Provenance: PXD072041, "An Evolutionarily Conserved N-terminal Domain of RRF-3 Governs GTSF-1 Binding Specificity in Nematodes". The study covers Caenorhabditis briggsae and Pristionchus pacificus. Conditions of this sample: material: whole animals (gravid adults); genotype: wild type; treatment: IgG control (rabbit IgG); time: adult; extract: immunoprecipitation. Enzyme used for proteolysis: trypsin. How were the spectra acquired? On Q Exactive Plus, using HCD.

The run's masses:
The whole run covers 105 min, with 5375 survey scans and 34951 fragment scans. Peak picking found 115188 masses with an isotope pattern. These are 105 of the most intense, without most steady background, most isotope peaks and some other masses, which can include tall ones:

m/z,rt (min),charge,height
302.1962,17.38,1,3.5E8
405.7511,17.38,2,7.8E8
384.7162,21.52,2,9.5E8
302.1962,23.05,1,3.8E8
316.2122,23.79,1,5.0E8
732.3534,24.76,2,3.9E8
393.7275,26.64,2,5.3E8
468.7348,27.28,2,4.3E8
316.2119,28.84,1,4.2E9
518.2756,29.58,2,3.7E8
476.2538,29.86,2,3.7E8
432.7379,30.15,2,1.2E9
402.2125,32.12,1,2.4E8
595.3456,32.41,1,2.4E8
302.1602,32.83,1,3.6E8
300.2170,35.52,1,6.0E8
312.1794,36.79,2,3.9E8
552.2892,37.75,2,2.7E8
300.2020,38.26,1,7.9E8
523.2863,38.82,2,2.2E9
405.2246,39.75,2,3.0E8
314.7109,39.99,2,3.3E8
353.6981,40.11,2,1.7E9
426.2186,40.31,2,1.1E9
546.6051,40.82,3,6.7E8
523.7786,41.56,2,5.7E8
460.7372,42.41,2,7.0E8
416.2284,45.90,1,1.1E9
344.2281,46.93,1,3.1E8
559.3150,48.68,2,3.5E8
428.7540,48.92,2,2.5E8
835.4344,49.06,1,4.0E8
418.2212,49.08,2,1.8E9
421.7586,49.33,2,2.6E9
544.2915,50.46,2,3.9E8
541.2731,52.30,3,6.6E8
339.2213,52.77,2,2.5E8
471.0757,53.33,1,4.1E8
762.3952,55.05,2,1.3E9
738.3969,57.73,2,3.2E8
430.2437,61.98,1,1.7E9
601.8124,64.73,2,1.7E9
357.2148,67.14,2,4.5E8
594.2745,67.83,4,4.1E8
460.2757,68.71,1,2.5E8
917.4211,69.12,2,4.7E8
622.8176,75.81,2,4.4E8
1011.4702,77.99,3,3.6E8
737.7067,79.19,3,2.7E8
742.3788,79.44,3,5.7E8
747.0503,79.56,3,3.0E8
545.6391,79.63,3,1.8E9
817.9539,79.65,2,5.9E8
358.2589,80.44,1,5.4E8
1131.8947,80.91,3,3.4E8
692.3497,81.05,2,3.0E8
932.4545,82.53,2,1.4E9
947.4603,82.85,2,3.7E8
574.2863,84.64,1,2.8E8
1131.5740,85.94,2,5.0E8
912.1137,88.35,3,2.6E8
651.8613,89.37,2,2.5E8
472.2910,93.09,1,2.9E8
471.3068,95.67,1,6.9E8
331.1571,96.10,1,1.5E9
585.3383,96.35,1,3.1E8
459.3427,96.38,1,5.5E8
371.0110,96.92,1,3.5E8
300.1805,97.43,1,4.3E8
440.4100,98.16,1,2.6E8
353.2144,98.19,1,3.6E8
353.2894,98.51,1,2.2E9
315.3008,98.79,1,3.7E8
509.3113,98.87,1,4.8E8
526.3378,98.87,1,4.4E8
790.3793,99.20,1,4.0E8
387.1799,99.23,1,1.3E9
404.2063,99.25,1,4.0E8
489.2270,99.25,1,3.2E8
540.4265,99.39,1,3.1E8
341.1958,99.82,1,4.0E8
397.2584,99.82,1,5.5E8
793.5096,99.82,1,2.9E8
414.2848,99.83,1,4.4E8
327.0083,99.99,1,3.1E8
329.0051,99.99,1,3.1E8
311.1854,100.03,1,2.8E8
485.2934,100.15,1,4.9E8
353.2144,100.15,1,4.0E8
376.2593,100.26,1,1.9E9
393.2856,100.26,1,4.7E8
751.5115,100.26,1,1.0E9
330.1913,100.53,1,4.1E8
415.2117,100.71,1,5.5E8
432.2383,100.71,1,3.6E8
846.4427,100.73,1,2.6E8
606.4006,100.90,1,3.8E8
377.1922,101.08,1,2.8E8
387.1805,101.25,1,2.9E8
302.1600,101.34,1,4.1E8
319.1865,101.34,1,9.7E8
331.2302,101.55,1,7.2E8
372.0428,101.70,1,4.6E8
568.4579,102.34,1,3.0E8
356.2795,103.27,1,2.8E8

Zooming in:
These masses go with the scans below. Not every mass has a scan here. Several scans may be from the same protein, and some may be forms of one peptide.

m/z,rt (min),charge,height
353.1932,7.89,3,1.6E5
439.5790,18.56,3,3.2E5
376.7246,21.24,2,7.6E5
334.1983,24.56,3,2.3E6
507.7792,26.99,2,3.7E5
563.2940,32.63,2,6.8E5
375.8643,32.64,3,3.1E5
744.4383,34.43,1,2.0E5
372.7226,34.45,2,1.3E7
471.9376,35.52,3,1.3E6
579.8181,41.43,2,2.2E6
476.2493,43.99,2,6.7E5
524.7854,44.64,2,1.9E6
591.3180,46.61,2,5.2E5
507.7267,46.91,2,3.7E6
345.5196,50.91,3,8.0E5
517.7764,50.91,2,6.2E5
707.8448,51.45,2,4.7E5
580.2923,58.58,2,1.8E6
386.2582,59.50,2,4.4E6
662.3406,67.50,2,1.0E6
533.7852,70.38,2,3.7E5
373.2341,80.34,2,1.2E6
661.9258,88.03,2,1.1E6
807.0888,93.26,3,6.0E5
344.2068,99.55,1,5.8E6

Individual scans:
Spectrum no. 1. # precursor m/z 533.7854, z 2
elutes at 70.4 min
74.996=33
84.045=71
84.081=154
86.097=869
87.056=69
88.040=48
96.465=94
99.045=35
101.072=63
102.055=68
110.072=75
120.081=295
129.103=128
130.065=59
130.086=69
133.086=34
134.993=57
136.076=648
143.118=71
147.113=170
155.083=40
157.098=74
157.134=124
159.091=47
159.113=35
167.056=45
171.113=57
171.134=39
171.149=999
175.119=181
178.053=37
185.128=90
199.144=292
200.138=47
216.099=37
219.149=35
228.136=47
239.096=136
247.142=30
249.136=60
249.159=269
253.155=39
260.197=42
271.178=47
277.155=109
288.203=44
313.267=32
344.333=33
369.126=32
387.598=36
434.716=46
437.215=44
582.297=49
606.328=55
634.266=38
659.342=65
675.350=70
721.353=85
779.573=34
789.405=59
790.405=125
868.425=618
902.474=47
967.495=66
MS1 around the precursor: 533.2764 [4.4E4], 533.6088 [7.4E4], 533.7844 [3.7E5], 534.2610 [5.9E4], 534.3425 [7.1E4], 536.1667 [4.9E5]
Potential peptides:
1) VVFDNTMLK - 90%
Marked peaks: 84.08 immonium K-NH3; 86.10 immonium L/I; 87.06 immonium N; 88.04 immonium D; 120.08 immonium F; 129.10 y1-H2O; 130.09 y1-NH3; 147.11 y1; 171.15 a2; 199.14 b2; 216.10 NT internal; 219.15 VF-CO internal; 247.14 VF internal; 260.20 y2; 434.72 y7 2+; 606.33 y5; 721.35 y6; 868.43 y7; 967.50 y8

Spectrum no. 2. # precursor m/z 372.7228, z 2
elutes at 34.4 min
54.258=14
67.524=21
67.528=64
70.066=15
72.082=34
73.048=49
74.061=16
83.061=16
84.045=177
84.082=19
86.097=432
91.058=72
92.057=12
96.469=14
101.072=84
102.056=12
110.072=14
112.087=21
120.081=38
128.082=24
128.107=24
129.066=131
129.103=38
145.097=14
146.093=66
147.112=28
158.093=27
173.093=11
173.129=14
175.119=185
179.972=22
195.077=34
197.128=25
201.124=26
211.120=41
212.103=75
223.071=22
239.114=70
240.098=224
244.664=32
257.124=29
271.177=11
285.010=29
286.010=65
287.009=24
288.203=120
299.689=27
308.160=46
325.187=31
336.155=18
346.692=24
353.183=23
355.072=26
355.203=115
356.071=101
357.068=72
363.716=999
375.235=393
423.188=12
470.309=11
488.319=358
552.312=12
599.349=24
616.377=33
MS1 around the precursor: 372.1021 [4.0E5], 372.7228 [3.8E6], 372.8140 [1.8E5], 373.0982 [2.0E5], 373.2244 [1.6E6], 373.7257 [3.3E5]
Potential peptides:
1) QGAISIR - 85%
Marked peaks: 84.05 immonium Q-NH3; 86.10 immonium L/I; 101.07 a1; 112.09 immonium R-NH3; 129.07 GA internal; 158.09 a2; 173.13 IS-CO internal; 175.12 y1; 201.12 IS internal; 239.11 b3-H2O; 240.10 b3-NH3; 244.66 y4 2+; 257.12 b3; 271.18 y2-NH3; 288.20 y2; 299.69 y6-H2O 2+; 353.18 b4-NH3; 363.72 parent-H2O 2+; 375.24 y3; 470.31 y4-H2O; 488.32 y4; 552.31 b6-H2O; 599.35 y6-NH3; 616.38 y6

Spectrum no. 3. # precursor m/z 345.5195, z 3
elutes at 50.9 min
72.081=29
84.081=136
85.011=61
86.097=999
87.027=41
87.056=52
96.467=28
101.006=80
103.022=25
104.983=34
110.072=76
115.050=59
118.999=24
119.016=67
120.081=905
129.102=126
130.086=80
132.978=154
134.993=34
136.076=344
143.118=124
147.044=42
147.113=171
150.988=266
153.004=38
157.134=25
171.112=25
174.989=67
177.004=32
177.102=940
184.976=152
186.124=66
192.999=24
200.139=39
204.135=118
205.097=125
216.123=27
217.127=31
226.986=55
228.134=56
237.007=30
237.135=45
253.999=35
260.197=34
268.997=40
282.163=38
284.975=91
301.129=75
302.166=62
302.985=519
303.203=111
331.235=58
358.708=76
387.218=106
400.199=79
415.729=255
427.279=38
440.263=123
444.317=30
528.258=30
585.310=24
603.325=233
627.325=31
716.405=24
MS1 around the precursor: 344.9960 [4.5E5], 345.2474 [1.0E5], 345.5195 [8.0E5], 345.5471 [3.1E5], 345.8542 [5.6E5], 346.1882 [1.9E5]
Potential peptides:
1) GFGGIYHVGK - 99%
Marked peaks: 72.08 immonium V; 84.08 immonium K-NH3; 86.10 immonium L/I; 87.06 GG-CO internal; 110.07 immonium H; 115.05 GG internal; 120.08 immonium F; 129.10 y1-H2O; 130.09 y1-NH3; 136.08 immonium Y; 143.12 GI-CO internal; 147.11 y1; 171.11 GI internal; 177.10 a2; 186.12 y2-H2O; 204.14 y2; 205.10 b2; 228.13 GGI internal; 237.14 HV internal; 301.13 b4-H2O; 302.17 y5 2+; 303.20 y3; 358.71 y6 2+; 387.22 y7 2+; 400.20 YHV internal; 415.73 y8 2+; 440.26 y4; 603.33 y5; 716.41 y6

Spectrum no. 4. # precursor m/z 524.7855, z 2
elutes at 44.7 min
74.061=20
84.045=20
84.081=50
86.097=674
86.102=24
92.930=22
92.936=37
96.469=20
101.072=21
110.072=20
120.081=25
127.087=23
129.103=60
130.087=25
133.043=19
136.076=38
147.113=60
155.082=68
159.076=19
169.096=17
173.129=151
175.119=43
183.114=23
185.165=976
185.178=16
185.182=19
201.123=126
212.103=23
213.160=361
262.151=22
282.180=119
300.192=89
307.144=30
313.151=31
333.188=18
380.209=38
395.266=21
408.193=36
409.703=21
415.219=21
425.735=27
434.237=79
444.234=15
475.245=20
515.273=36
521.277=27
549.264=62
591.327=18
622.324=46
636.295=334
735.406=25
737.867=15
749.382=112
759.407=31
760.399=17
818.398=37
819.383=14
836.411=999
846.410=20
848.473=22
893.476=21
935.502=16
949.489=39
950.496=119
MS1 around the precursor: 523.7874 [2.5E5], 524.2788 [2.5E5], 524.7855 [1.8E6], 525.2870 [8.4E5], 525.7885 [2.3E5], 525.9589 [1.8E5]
Potential peptides:
1) VISISDTASR - 99%
Marked peaks: 74.06 immonium T; 86.10 immonium L/I; 159.08 AS internal; 173.13 IS-CO internal; 175.12 y1; 183.11 IS-H2O internal; 185.17 a2; 201.12 IS internal; 213.16 b2; 262.15 y2; 282.18 b3-H2O; 300.19 b3; 333.19 y3; 395.27 b4-H2O; 409.70 y8-H2O 2+; 434.24 y4; 475.25 y9 2+; 549.26 y5; 636.30 y6; 749.38 y7; 818.40 y8-H2O; 819.38 y8-NH3; 836.41 y8; 949.49 y9

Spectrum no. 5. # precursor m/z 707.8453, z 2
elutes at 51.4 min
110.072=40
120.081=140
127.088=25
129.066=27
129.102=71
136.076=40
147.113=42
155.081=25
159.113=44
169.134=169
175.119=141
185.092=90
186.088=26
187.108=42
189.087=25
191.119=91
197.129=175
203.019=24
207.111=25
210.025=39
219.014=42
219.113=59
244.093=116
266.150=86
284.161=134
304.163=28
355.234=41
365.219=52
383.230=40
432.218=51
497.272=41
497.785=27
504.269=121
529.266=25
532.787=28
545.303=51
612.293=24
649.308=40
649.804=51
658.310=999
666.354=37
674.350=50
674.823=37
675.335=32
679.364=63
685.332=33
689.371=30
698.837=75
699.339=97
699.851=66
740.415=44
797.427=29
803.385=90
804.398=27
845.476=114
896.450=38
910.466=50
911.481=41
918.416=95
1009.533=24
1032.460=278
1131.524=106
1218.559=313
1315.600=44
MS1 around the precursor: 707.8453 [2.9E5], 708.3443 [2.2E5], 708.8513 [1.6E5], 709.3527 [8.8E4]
Potential peptides:
1) VPSVNDEELQER - 99%
Marked peaks: 159.11 SV-CO internal; 169.13 a2; 175.12 y1; 185.09 PS internal; 187.11 SV internal; 197.13 b2; 266.15 b3-H2O; 284.16 b3; 304.16 y2; 355.23 a4; 365.22 b4-H2O; 383.23 b4; 432.22 y3; 497.27 b5; 545.30 y4; 612.29 b6; 649.31 y11-H2O 2+; 649.80 y11-NH3 2+; 658.31 y11 2+; 674.35 y5; 698.84 parent-H2O 2+; 699.34 parent-NH3 2+; 803.39 y6; 918.42 y7; 1032.46 y8; 1131.52 y9; 1218.56 y10; 1315.60 y11

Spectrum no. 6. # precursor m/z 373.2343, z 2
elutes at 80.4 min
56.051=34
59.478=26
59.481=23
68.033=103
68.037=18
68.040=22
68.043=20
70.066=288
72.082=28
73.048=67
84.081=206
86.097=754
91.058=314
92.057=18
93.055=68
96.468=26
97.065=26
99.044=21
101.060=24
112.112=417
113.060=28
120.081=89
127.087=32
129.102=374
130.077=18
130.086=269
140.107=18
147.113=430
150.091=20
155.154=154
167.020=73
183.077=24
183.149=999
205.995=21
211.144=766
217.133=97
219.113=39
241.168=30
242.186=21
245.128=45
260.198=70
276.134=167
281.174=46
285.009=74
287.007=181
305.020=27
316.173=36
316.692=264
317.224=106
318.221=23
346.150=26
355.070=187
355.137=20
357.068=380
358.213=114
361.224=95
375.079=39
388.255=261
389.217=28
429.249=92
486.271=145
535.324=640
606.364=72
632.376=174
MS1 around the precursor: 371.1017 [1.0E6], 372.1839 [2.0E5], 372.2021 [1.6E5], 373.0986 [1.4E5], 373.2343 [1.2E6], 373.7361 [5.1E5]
Potential peptides: unidentified

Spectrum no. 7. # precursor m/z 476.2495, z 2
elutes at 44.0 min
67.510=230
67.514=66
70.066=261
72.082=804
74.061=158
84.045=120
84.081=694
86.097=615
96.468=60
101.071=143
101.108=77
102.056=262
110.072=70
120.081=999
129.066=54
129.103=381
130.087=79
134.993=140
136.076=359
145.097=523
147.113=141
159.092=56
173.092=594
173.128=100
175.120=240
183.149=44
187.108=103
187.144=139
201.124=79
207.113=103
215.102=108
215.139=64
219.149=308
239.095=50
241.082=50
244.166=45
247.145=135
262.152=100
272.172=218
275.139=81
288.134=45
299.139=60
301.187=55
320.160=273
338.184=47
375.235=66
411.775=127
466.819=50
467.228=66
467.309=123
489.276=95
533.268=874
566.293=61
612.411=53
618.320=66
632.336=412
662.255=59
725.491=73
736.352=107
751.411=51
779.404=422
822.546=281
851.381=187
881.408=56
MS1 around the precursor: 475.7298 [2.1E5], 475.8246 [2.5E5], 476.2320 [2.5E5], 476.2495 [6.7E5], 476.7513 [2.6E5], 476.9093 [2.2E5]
Potential peptides:
1) TAFVGSVDR - 98%
Marked peaks: 72.08 immonium V; 74.06 a1; 120.08 immonium F; 145.10 a2; 173.09 b2; 175.12 y1; 187.11 SV internal; 215.10 VD internal; 219.15 FV-CO internal; 247.15 FV internal; 320.16 b3; 533.27 y5; 632.34 y6; 779.40 y7

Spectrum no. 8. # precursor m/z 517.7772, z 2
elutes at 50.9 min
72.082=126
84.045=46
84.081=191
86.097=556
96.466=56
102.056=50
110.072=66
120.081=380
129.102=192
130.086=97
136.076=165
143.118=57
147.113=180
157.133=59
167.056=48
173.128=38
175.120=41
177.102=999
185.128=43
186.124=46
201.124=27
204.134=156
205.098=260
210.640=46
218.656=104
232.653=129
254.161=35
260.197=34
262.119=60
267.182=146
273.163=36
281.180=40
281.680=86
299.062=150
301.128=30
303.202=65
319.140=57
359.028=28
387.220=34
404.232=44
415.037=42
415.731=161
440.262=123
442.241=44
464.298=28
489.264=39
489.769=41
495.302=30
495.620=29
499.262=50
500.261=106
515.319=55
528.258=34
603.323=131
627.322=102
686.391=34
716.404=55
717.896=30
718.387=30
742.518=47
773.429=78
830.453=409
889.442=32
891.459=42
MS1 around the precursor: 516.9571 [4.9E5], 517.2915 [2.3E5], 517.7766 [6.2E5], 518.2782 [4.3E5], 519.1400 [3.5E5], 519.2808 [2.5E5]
Same neutral mass as scan 3, in a different charge state and at about the same time. Shared peaks include scan 3's y1, y2, y3, y4, y5, y6, y7 2+ and y8 2+.
Potential peptides:
1) GFGGIYHVGK - 99%
Marked peaks: 72.08 immonium V; 84.08 immonium K-NH3; 86.10 immonium L/I; 110.07 immonium H; 120.08 immonium F; 129.10 y1-H2O; 130.09 y1-NH3; 136.08 immonium Y; 147.11 y1; 177.10 a2; 186.12 y2-H2O; 204.13 y2; 205.10 b2; 262.12 b3; 301.13 b4-H2O; 303.20 y3; 319.14 b4; 387.22 y7 2+; 415.73 y8 2+; 440.26 y4; 489.26 y9 2+; 489.77 y9 2+ 13C; 603.32 y5; 716.40 y6; 773.43 y7; 830.45 y8

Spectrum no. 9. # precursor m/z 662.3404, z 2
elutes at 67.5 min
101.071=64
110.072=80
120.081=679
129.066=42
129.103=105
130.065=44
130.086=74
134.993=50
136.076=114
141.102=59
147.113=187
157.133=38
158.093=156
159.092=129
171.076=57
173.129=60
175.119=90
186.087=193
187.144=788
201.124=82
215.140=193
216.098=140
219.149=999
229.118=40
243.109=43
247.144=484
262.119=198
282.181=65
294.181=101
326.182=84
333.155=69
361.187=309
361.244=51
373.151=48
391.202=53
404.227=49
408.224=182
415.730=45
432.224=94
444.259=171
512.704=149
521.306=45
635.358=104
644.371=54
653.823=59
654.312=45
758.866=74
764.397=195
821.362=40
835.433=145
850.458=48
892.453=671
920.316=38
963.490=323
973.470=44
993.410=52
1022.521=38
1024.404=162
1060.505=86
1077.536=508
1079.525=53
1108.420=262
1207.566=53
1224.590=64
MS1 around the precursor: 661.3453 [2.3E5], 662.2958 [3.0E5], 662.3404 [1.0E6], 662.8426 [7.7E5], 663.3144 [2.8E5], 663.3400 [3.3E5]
Potential peptides:
1) VFNAGAENINFK - 99%
Marked peaks: 101.07 AG-CO internal; 120.08 immonium F; 129.07 AG internal; 129.10 y1-H2O; 130.09 y1-NH3; 147.11 y1; 158.09 NA-CO internal; 186.09 NA internal; 219.15 a2; 243.11 NAG internal; 247.14 b2; 262.12 FN internal; 294.18 y2; 333.16 FNA internal; 361.19 b3; 391.20 y3-NH3; 404.23 a4; 408.22 y3; 432.22 b4; 521.31 y4; 635.36 y5; 653.82 parent-NH3 2+; 764.40 y6; 835.43 y7; 892.45 y8; 963.49 y9; 1060.51 y10-NH3; 1077.54 y10; 1207.57 y11-NH3

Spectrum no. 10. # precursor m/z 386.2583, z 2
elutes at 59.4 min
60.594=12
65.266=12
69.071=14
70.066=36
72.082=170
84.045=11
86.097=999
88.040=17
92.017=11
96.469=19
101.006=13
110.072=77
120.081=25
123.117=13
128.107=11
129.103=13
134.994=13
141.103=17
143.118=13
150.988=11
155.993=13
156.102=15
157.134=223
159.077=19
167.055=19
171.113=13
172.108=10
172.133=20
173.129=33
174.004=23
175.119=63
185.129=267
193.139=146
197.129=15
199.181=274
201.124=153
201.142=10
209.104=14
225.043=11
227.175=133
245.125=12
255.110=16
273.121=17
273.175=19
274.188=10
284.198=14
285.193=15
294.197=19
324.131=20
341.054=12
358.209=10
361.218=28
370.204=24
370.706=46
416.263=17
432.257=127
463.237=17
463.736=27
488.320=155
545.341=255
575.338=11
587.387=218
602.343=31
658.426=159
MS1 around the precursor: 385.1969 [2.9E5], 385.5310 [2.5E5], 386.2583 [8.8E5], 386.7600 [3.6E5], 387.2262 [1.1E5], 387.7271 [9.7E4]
Potential peptides:
1) LLIAVSR - 35%
2) ILLAVSR - 35%
Marked peaks, assuming the first: 72.08 immonium V; 86.10 immonium L/I; 143.12 AV-CO internal; 157.13 IA-CO internal; 171.11 AV internal; 175.12 y1; 185.13 IA internal; 199.18 a2; 227.18 b2; 245.13 y2-NH3; 273.18 y5 2+; 284.20 IAV internal; 361.22 y3; 432.26 y4; 545.34 y5; 658.43 y6

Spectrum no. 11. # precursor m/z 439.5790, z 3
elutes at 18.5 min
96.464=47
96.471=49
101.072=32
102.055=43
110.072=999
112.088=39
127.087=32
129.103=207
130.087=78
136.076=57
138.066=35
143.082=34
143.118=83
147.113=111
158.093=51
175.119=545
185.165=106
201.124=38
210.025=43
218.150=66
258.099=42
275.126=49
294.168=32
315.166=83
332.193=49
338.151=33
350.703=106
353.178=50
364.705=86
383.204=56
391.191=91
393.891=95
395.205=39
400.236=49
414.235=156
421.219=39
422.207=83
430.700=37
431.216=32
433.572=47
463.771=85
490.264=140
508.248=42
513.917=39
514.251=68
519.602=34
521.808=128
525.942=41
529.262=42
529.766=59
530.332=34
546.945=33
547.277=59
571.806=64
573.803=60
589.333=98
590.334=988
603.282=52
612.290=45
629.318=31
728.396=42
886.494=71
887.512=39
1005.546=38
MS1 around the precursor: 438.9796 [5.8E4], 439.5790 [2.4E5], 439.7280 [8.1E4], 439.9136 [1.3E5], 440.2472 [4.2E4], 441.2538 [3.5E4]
Potential peptides:
1) HHRPTVVVTDR - 99%
Marked peaks: 110.07 immonium H; 112.09 immonium R-NH3; 138.07 b2 2+; 158.09 y1-NH3; 175.12 y1; 201.12 TV internal; 275.13 b2; 294.17 HR internal; 315.17 b5 2+; 364.71 b6 2+; 391.19 y3; 393.89 y10 3+; 414.24 b7 2+; 433.57 parent-H2O 3+; 463.77 b8 2+; 490.26 y4; 521.81 y9 2+; 571.81 b10 2+; 589.33 y5; 590.33 y10 2+; 629.32 b5; 728.40 b6; 886.49 y8

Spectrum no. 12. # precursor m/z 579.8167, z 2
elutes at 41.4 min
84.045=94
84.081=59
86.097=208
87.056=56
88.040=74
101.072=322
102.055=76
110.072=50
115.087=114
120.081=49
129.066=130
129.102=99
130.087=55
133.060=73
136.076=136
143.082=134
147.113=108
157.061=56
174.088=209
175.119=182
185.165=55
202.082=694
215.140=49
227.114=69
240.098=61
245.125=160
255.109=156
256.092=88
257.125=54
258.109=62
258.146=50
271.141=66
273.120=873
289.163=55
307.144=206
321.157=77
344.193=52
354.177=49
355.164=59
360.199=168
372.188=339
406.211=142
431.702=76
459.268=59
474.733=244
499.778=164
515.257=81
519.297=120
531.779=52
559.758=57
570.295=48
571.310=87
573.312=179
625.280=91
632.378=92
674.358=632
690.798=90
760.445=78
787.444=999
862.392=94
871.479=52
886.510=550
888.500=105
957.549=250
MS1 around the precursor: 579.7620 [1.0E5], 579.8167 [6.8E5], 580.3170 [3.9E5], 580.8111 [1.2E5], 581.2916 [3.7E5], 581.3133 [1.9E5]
Potential peptides:
1) NSAVITNVANR - 99%
Marked peaks: 86.10 immonium L/I; 87.06 a1; 174.09 a2; 175.12 y1; 202.08 b2; 215.14 IT internal; 245.13 a3; 255.11 b3-H2O; 256.09 b3-NH3; 258.15 SAV internal; 273.12 b3; 289.16 y2; 344.19 a4; 354.18 b4-H2O; 355.16 b4-NH3; 360.20 y3; 372.19 b4; 459.27 y4; 573.31 y5; 674.36 y6; 787.44 y7; 886.51 y8; 957.55 y9

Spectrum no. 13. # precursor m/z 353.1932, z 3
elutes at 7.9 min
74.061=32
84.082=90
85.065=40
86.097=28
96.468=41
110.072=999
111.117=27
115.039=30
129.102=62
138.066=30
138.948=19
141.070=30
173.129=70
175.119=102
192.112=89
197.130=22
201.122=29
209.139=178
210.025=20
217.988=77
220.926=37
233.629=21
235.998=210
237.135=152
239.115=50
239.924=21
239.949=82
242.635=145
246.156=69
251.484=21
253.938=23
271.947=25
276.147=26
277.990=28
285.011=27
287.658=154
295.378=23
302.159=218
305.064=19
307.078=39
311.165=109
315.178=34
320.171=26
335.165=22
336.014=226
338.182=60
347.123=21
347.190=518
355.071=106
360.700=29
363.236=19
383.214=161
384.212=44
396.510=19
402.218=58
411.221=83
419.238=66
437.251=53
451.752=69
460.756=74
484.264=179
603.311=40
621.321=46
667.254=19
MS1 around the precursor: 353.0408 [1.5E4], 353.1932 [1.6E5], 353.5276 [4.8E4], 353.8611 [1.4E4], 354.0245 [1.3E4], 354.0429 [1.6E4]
Potential peptides:
1) HVTVHTHAR - 99%
Marked peaks: 74.06 immonium T; 110.07 immonium H; 173.13 VT-CO internal; 175.12 y1; 192.11 y3 2+; 201.12 VT internal; 209.14 a2; 233.63 y4-H2O 2+; 237.14 b2; 239.12 HT internal; 242.64 y4 2+; 246.16 y2; 287.66 b5 2+; 302.16 y5-H2O 2+; 311.17 y5 2+; 320.17 b3-H2O; 338.18 b3; 347.19 parent-H2O 3+; 360.70 y6 2+; 383.21 y3; 402.22 y7-H2O 2+; 411.22 y7 2+; 419.24 b4-H2O; 437.25 b4; 451.75 y8-H2O 2+; 460.76 y8 2+; 484.26 y4; 603.31 y5-H2O; 621.32 y5

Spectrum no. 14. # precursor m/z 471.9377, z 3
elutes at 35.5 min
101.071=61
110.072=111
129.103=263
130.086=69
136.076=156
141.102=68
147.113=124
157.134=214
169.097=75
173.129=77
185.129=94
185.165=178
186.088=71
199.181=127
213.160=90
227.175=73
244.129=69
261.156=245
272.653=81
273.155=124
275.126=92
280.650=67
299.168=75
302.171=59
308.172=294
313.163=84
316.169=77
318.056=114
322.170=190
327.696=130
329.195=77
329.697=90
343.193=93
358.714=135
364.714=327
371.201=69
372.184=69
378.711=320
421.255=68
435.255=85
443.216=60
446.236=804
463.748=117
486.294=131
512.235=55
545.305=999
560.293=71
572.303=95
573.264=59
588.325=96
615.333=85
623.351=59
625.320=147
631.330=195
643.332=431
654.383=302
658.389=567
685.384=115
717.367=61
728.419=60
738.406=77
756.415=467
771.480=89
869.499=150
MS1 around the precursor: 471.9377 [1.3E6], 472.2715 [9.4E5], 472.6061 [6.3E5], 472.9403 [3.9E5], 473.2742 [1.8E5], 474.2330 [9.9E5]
Potential peptides:
1) APHHSLIIVGQNK - 99%
Marked peaks: 101.07 immonium Q; 110.07 immonium H; 129.10 y1-H2O; 130.09 y1-NH3; 141.10 a2; 147.11 y1; 169.10 b2; 185.17 IV-CO internal; 186.09 GQ internal; 199.18 LI-CO internal; 213.16 IV internal; 227.18 LI internal; 244.13 y2-NH3; 261.16 y2; 273.16 y5 2+; 275.13 HH internal; 313.16 b6-H2O 2+; 322.17 b6 2+; 329.70 y6 2+; 371.20 y3-H2O; 372.18 y3-NH3; 378.71 b7 2+; 435.26 b8 2+; 443.22 b4; 446.24 y4; 486.29 y9 2+; 512.24 b5-H2O; 545.31 y5; 615.33 a6; 623.35 y11 2+; 625.32 b6-H2O; 643.33 b6; 658.39 y6; 728.42 a7; 738.41 b7-H2O; 756.42 b7; 771.48 y7; 869.50 b8

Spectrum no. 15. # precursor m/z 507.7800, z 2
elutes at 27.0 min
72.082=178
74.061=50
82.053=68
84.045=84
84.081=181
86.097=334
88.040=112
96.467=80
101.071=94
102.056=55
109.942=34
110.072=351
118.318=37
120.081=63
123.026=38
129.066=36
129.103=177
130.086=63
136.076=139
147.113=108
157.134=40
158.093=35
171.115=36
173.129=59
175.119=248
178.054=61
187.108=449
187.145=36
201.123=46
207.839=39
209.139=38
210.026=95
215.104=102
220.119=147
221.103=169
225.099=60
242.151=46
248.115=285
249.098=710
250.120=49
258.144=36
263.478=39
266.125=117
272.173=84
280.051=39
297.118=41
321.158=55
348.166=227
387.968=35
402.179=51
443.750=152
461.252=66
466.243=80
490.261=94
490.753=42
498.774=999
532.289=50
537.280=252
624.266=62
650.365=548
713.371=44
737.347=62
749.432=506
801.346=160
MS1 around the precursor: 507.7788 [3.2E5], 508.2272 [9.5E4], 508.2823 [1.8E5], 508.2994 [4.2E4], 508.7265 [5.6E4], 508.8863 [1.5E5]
Potential peptides:
1) QHVLAQYR - 95%
Marked peaks: 72.08 immonium V; 84.05 immonium Q-NH3; 86.10 immonium L/I; 101.07 a1; 110.07 immonium H; 136.08 immonium Y; 158.09 y1-NH3; 175.12 y1; 248.12 b2-H2O; 249.10 b2-NH3; 266.13 b2; 321.16 y2-NH3; 348.17 b3-NH3; 443.75 y7 2+; 461.25 b4-NH3; 466.24 y3; 498.77 parent-H2O 2+; 532.29 b5-NH3; 537.28 y4; 650.37 y5; 749.43 y6

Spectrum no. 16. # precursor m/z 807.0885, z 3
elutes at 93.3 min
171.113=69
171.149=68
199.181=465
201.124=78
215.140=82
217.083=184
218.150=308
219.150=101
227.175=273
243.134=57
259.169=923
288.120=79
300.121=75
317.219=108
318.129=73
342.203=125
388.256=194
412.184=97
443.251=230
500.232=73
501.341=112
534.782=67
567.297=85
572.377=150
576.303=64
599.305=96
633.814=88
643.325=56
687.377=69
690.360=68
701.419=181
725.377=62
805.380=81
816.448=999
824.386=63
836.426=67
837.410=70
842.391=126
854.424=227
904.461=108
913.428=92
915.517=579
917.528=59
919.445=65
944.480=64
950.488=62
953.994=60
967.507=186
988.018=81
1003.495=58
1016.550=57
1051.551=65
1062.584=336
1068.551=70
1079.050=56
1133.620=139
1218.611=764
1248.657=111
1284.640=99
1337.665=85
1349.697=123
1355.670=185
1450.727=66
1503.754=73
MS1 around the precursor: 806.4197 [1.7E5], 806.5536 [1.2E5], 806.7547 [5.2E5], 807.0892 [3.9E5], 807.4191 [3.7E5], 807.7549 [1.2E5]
Potential peptides:
1) LIDTPANELTTDAFVDEALAVAK with an M+2 precursor - 99%
Marked peaks: 171.11 AV internal; 199.18 a2; 201.12 y2-NH3; 215.14 LT internal; 217.08 DT internal; 218.15 y2; 227.18 b2; 243.13 EL internal; 288.12 TDA internal; 300.12 TTD-H2O internal; 317.22 y3; 318.13 TTD internal; 342.20 b3; 388.26 y4; 412.18 PANE internal; 443.25 b4; 501.34 y5; 572.38 y6; 701.42 y7; 725.38 b7; 816.45 y8; 854.42 b8; 915.52 y9; 950.49 b9-NH3; 967.51 b9; 1062.58 y10; 1068.55 b10; 1133.62 y11; 1248.66 y12; 1284.64 b12; 1337.67 b13-H2O; 1349.70 y13; 1355.67 b13

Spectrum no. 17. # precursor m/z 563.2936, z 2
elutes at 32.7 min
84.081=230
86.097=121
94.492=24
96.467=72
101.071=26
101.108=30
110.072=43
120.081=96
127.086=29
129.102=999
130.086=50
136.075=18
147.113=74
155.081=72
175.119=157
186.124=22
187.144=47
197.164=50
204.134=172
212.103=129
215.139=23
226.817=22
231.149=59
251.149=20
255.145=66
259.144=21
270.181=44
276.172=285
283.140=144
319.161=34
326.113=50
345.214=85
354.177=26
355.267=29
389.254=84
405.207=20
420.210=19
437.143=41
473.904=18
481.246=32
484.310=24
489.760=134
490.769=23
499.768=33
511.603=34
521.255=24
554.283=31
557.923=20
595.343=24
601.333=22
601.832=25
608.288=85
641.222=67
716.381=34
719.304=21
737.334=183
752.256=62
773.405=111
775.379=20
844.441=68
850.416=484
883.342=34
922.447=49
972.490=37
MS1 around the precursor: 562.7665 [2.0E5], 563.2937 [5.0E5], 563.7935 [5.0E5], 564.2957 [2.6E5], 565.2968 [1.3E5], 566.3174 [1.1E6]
Potential peptides:
1) FKIESTTDGK - 99%
Marked peaks: 84.08 immonium K-NH3; 86.10 immonium L/I; 101.11 immonium K; 120.08 immonium F; 129.10 y1-H2O; 130.09 y1-NH3; 147.11 y1; 186.12 y2-H2O; 204.13 y2; 259.14 b2-NH3; 276.17 b2; 319.16 y3; 389.25 b3; 420.21 y4; 481.25 y9-NH3 2+; 489.76 y9 2+; 521.26 y5; 554.28 parent-H2O 2+; 608.29 y6; 737.33 y7; 850.42 y8; 922.45 b8

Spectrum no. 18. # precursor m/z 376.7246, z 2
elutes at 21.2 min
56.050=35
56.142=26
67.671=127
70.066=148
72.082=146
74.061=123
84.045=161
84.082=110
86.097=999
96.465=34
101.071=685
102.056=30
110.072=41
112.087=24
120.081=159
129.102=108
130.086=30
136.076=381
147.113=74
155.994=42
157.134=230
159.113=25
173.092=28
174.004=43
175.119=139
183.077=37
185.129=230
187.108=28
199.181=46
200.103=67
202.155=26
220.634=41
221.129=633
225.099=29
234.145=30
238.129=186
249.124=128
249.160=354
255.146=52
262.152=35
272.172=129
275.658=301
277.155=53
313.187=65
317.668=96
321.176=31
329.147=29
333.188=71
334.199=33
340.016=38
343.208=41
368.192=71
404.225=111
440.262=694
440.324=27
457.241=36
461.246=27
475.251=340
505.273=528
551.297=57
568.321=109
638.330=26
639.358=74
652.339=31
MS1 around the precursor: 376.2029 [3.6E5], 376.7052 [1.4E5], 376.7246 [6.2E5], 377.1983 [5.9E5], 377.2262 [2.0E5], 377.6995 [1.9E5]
Potential peptides:
1) LAQPAPR - 99%
Marked peaks: 70.07 immonium P; 84.05 immonium Q-NH3; 86.10 immonium L/I; 101.07 immonium Q; 112.09 immonium R-NH3; 157.13 a2; 175.12 y1; 185.13 b2; 220.63 y4 2+; 255.15 y2-NH3; 272.17 y2; 313.19 b3; 343.21 y3; 368.19 AQPA internal; 440.26 y4; 551.30 y5-NH3; 568.32 y5; 639.36 y6

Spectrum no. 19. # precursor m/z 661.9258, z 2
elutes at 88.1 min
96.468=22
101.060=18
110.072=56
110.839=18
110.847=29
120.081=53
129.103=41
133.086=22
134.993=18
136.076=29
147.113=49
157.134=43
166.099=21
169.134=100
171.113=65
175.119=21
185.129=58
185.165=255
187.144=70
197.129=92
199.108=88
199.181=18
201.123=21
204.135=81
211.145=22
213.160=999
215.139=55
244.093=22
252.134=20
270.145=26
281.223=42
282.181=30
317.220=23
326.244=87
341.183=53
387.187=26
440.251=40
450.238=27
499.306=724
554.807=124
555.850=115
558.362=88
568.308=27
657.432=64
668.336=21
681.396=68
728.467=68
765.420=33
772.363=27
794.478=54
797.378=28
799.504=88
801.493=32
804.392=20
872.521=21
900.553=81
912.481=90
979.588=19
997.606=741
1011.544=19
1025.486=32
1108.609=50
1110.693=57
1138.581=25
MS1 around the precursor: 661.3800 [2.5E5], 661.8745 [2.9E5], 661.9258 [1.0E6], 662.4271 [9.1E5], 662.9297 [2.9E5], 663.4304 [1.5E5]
Potential peptides:
1) VLIPTAAVGALIGK - 99%
Marked peaks: 129.10 y1-H2O; 147.11 y1; 157.13 AL-CO internal; 171.11 AV internal; 185.13 AL internal; 185.17 a2; 199.11 PT internal; 204.14 y2; 211.15 IP internal; 213.16 b2; 252.13 PTA-H2O internal; 270.15 PTA internal; 317.22 y3; 326.24 b3; 341.18 PTAA internal; 440.25 PTAAV internal; 499.31 y11 2+; 555.85 y12 2+; 558.36 y6; 657.43 y7; 728.47 y8; 799.50 y9; 900.55 y10; 979.59 y11-H2O; 997.61 y11; 1110.69 y12

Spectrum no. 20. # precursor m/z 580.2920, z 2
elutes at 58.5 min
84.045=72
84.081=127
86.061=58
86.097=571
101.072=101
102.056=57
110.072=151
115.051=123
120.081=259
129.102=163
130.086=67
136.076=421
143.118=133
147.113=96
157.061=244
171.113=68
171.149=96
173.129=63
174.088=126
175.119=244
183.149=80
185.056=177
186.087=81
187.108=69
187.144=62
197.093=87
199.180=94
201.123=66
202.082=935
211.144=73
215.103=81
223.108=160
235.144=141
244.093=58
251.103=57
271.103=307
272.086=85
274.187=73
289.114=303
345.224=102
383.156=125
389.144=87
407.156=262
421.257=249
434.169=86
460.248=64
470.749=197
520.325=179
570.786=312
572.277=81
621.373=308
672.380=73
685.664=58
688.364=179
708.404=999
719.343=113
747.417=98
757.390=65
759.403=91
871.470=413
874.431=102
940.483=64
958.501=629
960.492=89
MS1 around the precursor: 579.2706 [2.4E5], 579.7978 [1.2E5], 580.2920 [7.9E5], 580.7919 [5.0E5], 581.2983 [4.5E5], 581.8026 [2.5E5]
Potential peptides:
1) SNSYSTVFVR - 99%
Marked peaks: 120.08 immonium F; 136.08 immonium Y; 173.13 TV-CO internal; 174.09 a2; 175.12 y1; 185.06 b2-NH3; 201.12 TV internal; 202.08 b2; 223.11 SY-CO internal; 251.10 SY internal; 271.10 b3-H2O; 272.09 b3-NH3; 274.19 y2; 289.11 b3; 421.26 y3; 434.17 b4-H2O; 470.75 y8-H2O 2+; 520.33 y4; 621.37 y5; 708.40 y6; 871.47 y7; 940.48 y8-H2O; 958.50 y8

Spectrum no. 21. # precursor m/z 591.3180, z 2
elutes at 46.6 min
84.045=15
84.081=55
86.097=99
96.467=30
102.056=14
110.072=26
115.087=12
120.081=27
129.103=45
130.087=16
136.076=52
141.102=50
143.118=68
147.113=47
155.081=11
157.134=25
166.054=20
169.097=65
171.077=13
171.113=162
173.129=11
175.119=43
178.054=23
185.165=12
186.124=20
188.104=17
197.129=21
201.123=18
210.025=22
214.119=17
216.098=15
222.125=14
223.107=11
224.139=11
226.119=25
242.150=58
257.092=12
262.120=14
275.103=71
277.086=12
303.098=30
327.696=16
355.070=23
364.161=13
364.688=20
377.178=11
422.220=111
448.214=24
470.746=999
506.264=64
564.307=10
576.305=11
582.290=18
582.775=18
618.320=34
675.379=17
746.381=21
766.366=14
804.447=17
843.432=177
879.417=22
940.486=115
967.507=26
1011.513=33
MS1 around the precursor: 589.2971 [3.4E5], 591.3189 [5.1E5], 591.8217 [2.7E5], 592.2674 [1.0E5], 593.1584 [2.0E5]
Potential peptides:
1) GIAPPQAVASDR - 99%
Marked peaks: 84.05 immonium Q-NH3; 86.10 immonium L/I; 141.10 AP-CO internal; 143.12 a2; 169.10 AP internal; 171.11 b2; 175.12 y1; 224.14 b3-H2O; 226.12 PQ internal; 242.15 b3; 364.69 y7-H2O 2+; 377.18 y3; 422.22 y8 2+; 448.21 y4; 470.75 y9 2+; 506.26 y10 2+; 618.32 y6; 746.38 y7; 843.43 y8; 940.49 y9; 1011.51 y10

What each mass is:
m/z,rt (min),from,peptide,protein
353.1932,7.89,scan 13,HVTVHTHAR,Uncharacterized protein (A0A454XI14)
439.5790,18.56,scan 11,HHRPTVVVTDR,Uncharacterized protein (A0A454XI14)
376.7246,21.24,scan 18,LAQPAPR,UBX domain-containing protein 4 (A0A8R1Y7F1)
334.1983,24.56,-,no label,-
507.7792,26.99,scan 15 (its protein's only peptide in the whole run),QHVLAQYR,Uncharacterized protein (A0A2A6BEV0) (rests on one peptide)
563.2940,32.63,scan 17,FKIESTTDGK,Srp-6 (A0A2A6CR42)
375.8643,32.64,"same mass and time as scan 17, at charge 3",FKIESTTDGK,Srp-6 (A0A2A6CR42)
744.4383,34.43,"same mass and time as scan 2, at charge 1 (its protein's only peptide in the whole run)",QGAISIR,Uncharacterized protein (A0AAE9E065) (rests on one peptide)
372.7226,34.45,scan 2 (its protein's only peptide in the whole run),QGAISIR,Uncharacterized protein (A0AAE9E065) (rests on one peptide)
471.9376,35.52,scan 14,APHHSLIIVGQNK,Lap-1 (A0A2A6B4V3)
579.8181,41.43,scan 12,NSAVITNVANR,Srp-6 (A0A2A6CR42)
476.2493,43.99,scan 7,TAFVGSVDR,Ion channel (A0A2A6C2A1)
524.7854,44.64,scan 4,VISISDTASR,Lap-1 (A0A2A6B4V3)
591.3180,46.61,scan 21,GIAPPQAVASDR,UBX domain-containing protein 4 (A0A8R1Y7F1)
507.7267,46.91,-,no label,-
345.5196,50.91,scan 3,GFGGIYHVGK,Lap-1 (A0A2A6B4V3)
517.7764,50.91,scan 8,GFGGIYHVGK,Lap-1 (A0A2A6B4V3)
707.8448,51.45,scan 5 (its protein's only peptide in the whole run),VPSVNDEELQER,B3/B4 tRNA-binding domain-containing protein (A0A8R1YGH5) (rests on one peptide)
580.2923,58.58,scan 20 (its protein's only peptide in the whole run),SNSYSTVFVR,Lys-7 (A0A2A6BMW7) (rests on one peptide)
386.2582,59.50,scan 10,LLIAVSR (only a guess),"Lap-1 (A0A2A6B4V3), if the peptide is right"
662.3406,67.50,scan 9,VFNAGAENINFK,Srp-6 (A0A2A6CR42)
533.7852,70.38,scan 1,VVFDNTMLK,Ion channel (A0A2A6C2A1)
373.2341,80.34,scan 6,no label,-
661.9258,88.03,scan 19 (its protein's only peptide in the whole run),VLIPTAAVGALIGK,K Homology domain containing protein (A0A2A6CRT9) (rests on one peptide)
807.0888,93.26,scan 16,LIDTPANELTTDAFVDEALAVAK with an M+2 precursor,Lap-1 (A0A2A6B4V3)
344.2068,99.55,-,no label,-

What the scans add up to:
- Scans 1 and 7: 2 peptides of Ion channel (WBGene00107509, A0A2A6C2A1, Pristionchus pacificus). These scans cover residues 620-628 and 673-681 of its 1122 residues.
- Scans 3, 4, 8, 14 and 16: 4 peptides of Lap-1 (WBGene00092558, A0A2A6B4V3, Pristionchus pacificus). These scans cover residues 41-53, 98-107, 203-225 and 245-254 of its 522 residues. Scan 10 may belong here too.
- Scans 9, 12 and 17: 3 peptides of Srp-6 (WBGene00276226, A0A2A6CR42, Pristionchus pacificus). These scans cover residues 127-137, 157-168 and 311-320 of its 416 residues.
- Scans 11 and 13: 2 peptides of Uncharacterized protein (WBGene00109108, A0A454XI14, Pristionchus pacificus). These scans cover residues 124-134 and 151-159 of its 246 residues.
- Scans 18 and 21: 2 peptides of UBX domain-containing protein 4 (WBGene00090282, A0A8R1Y7F1, Pristionchus pacificus). These scans cover residues 269-280 and 323-329 of its 489 residues.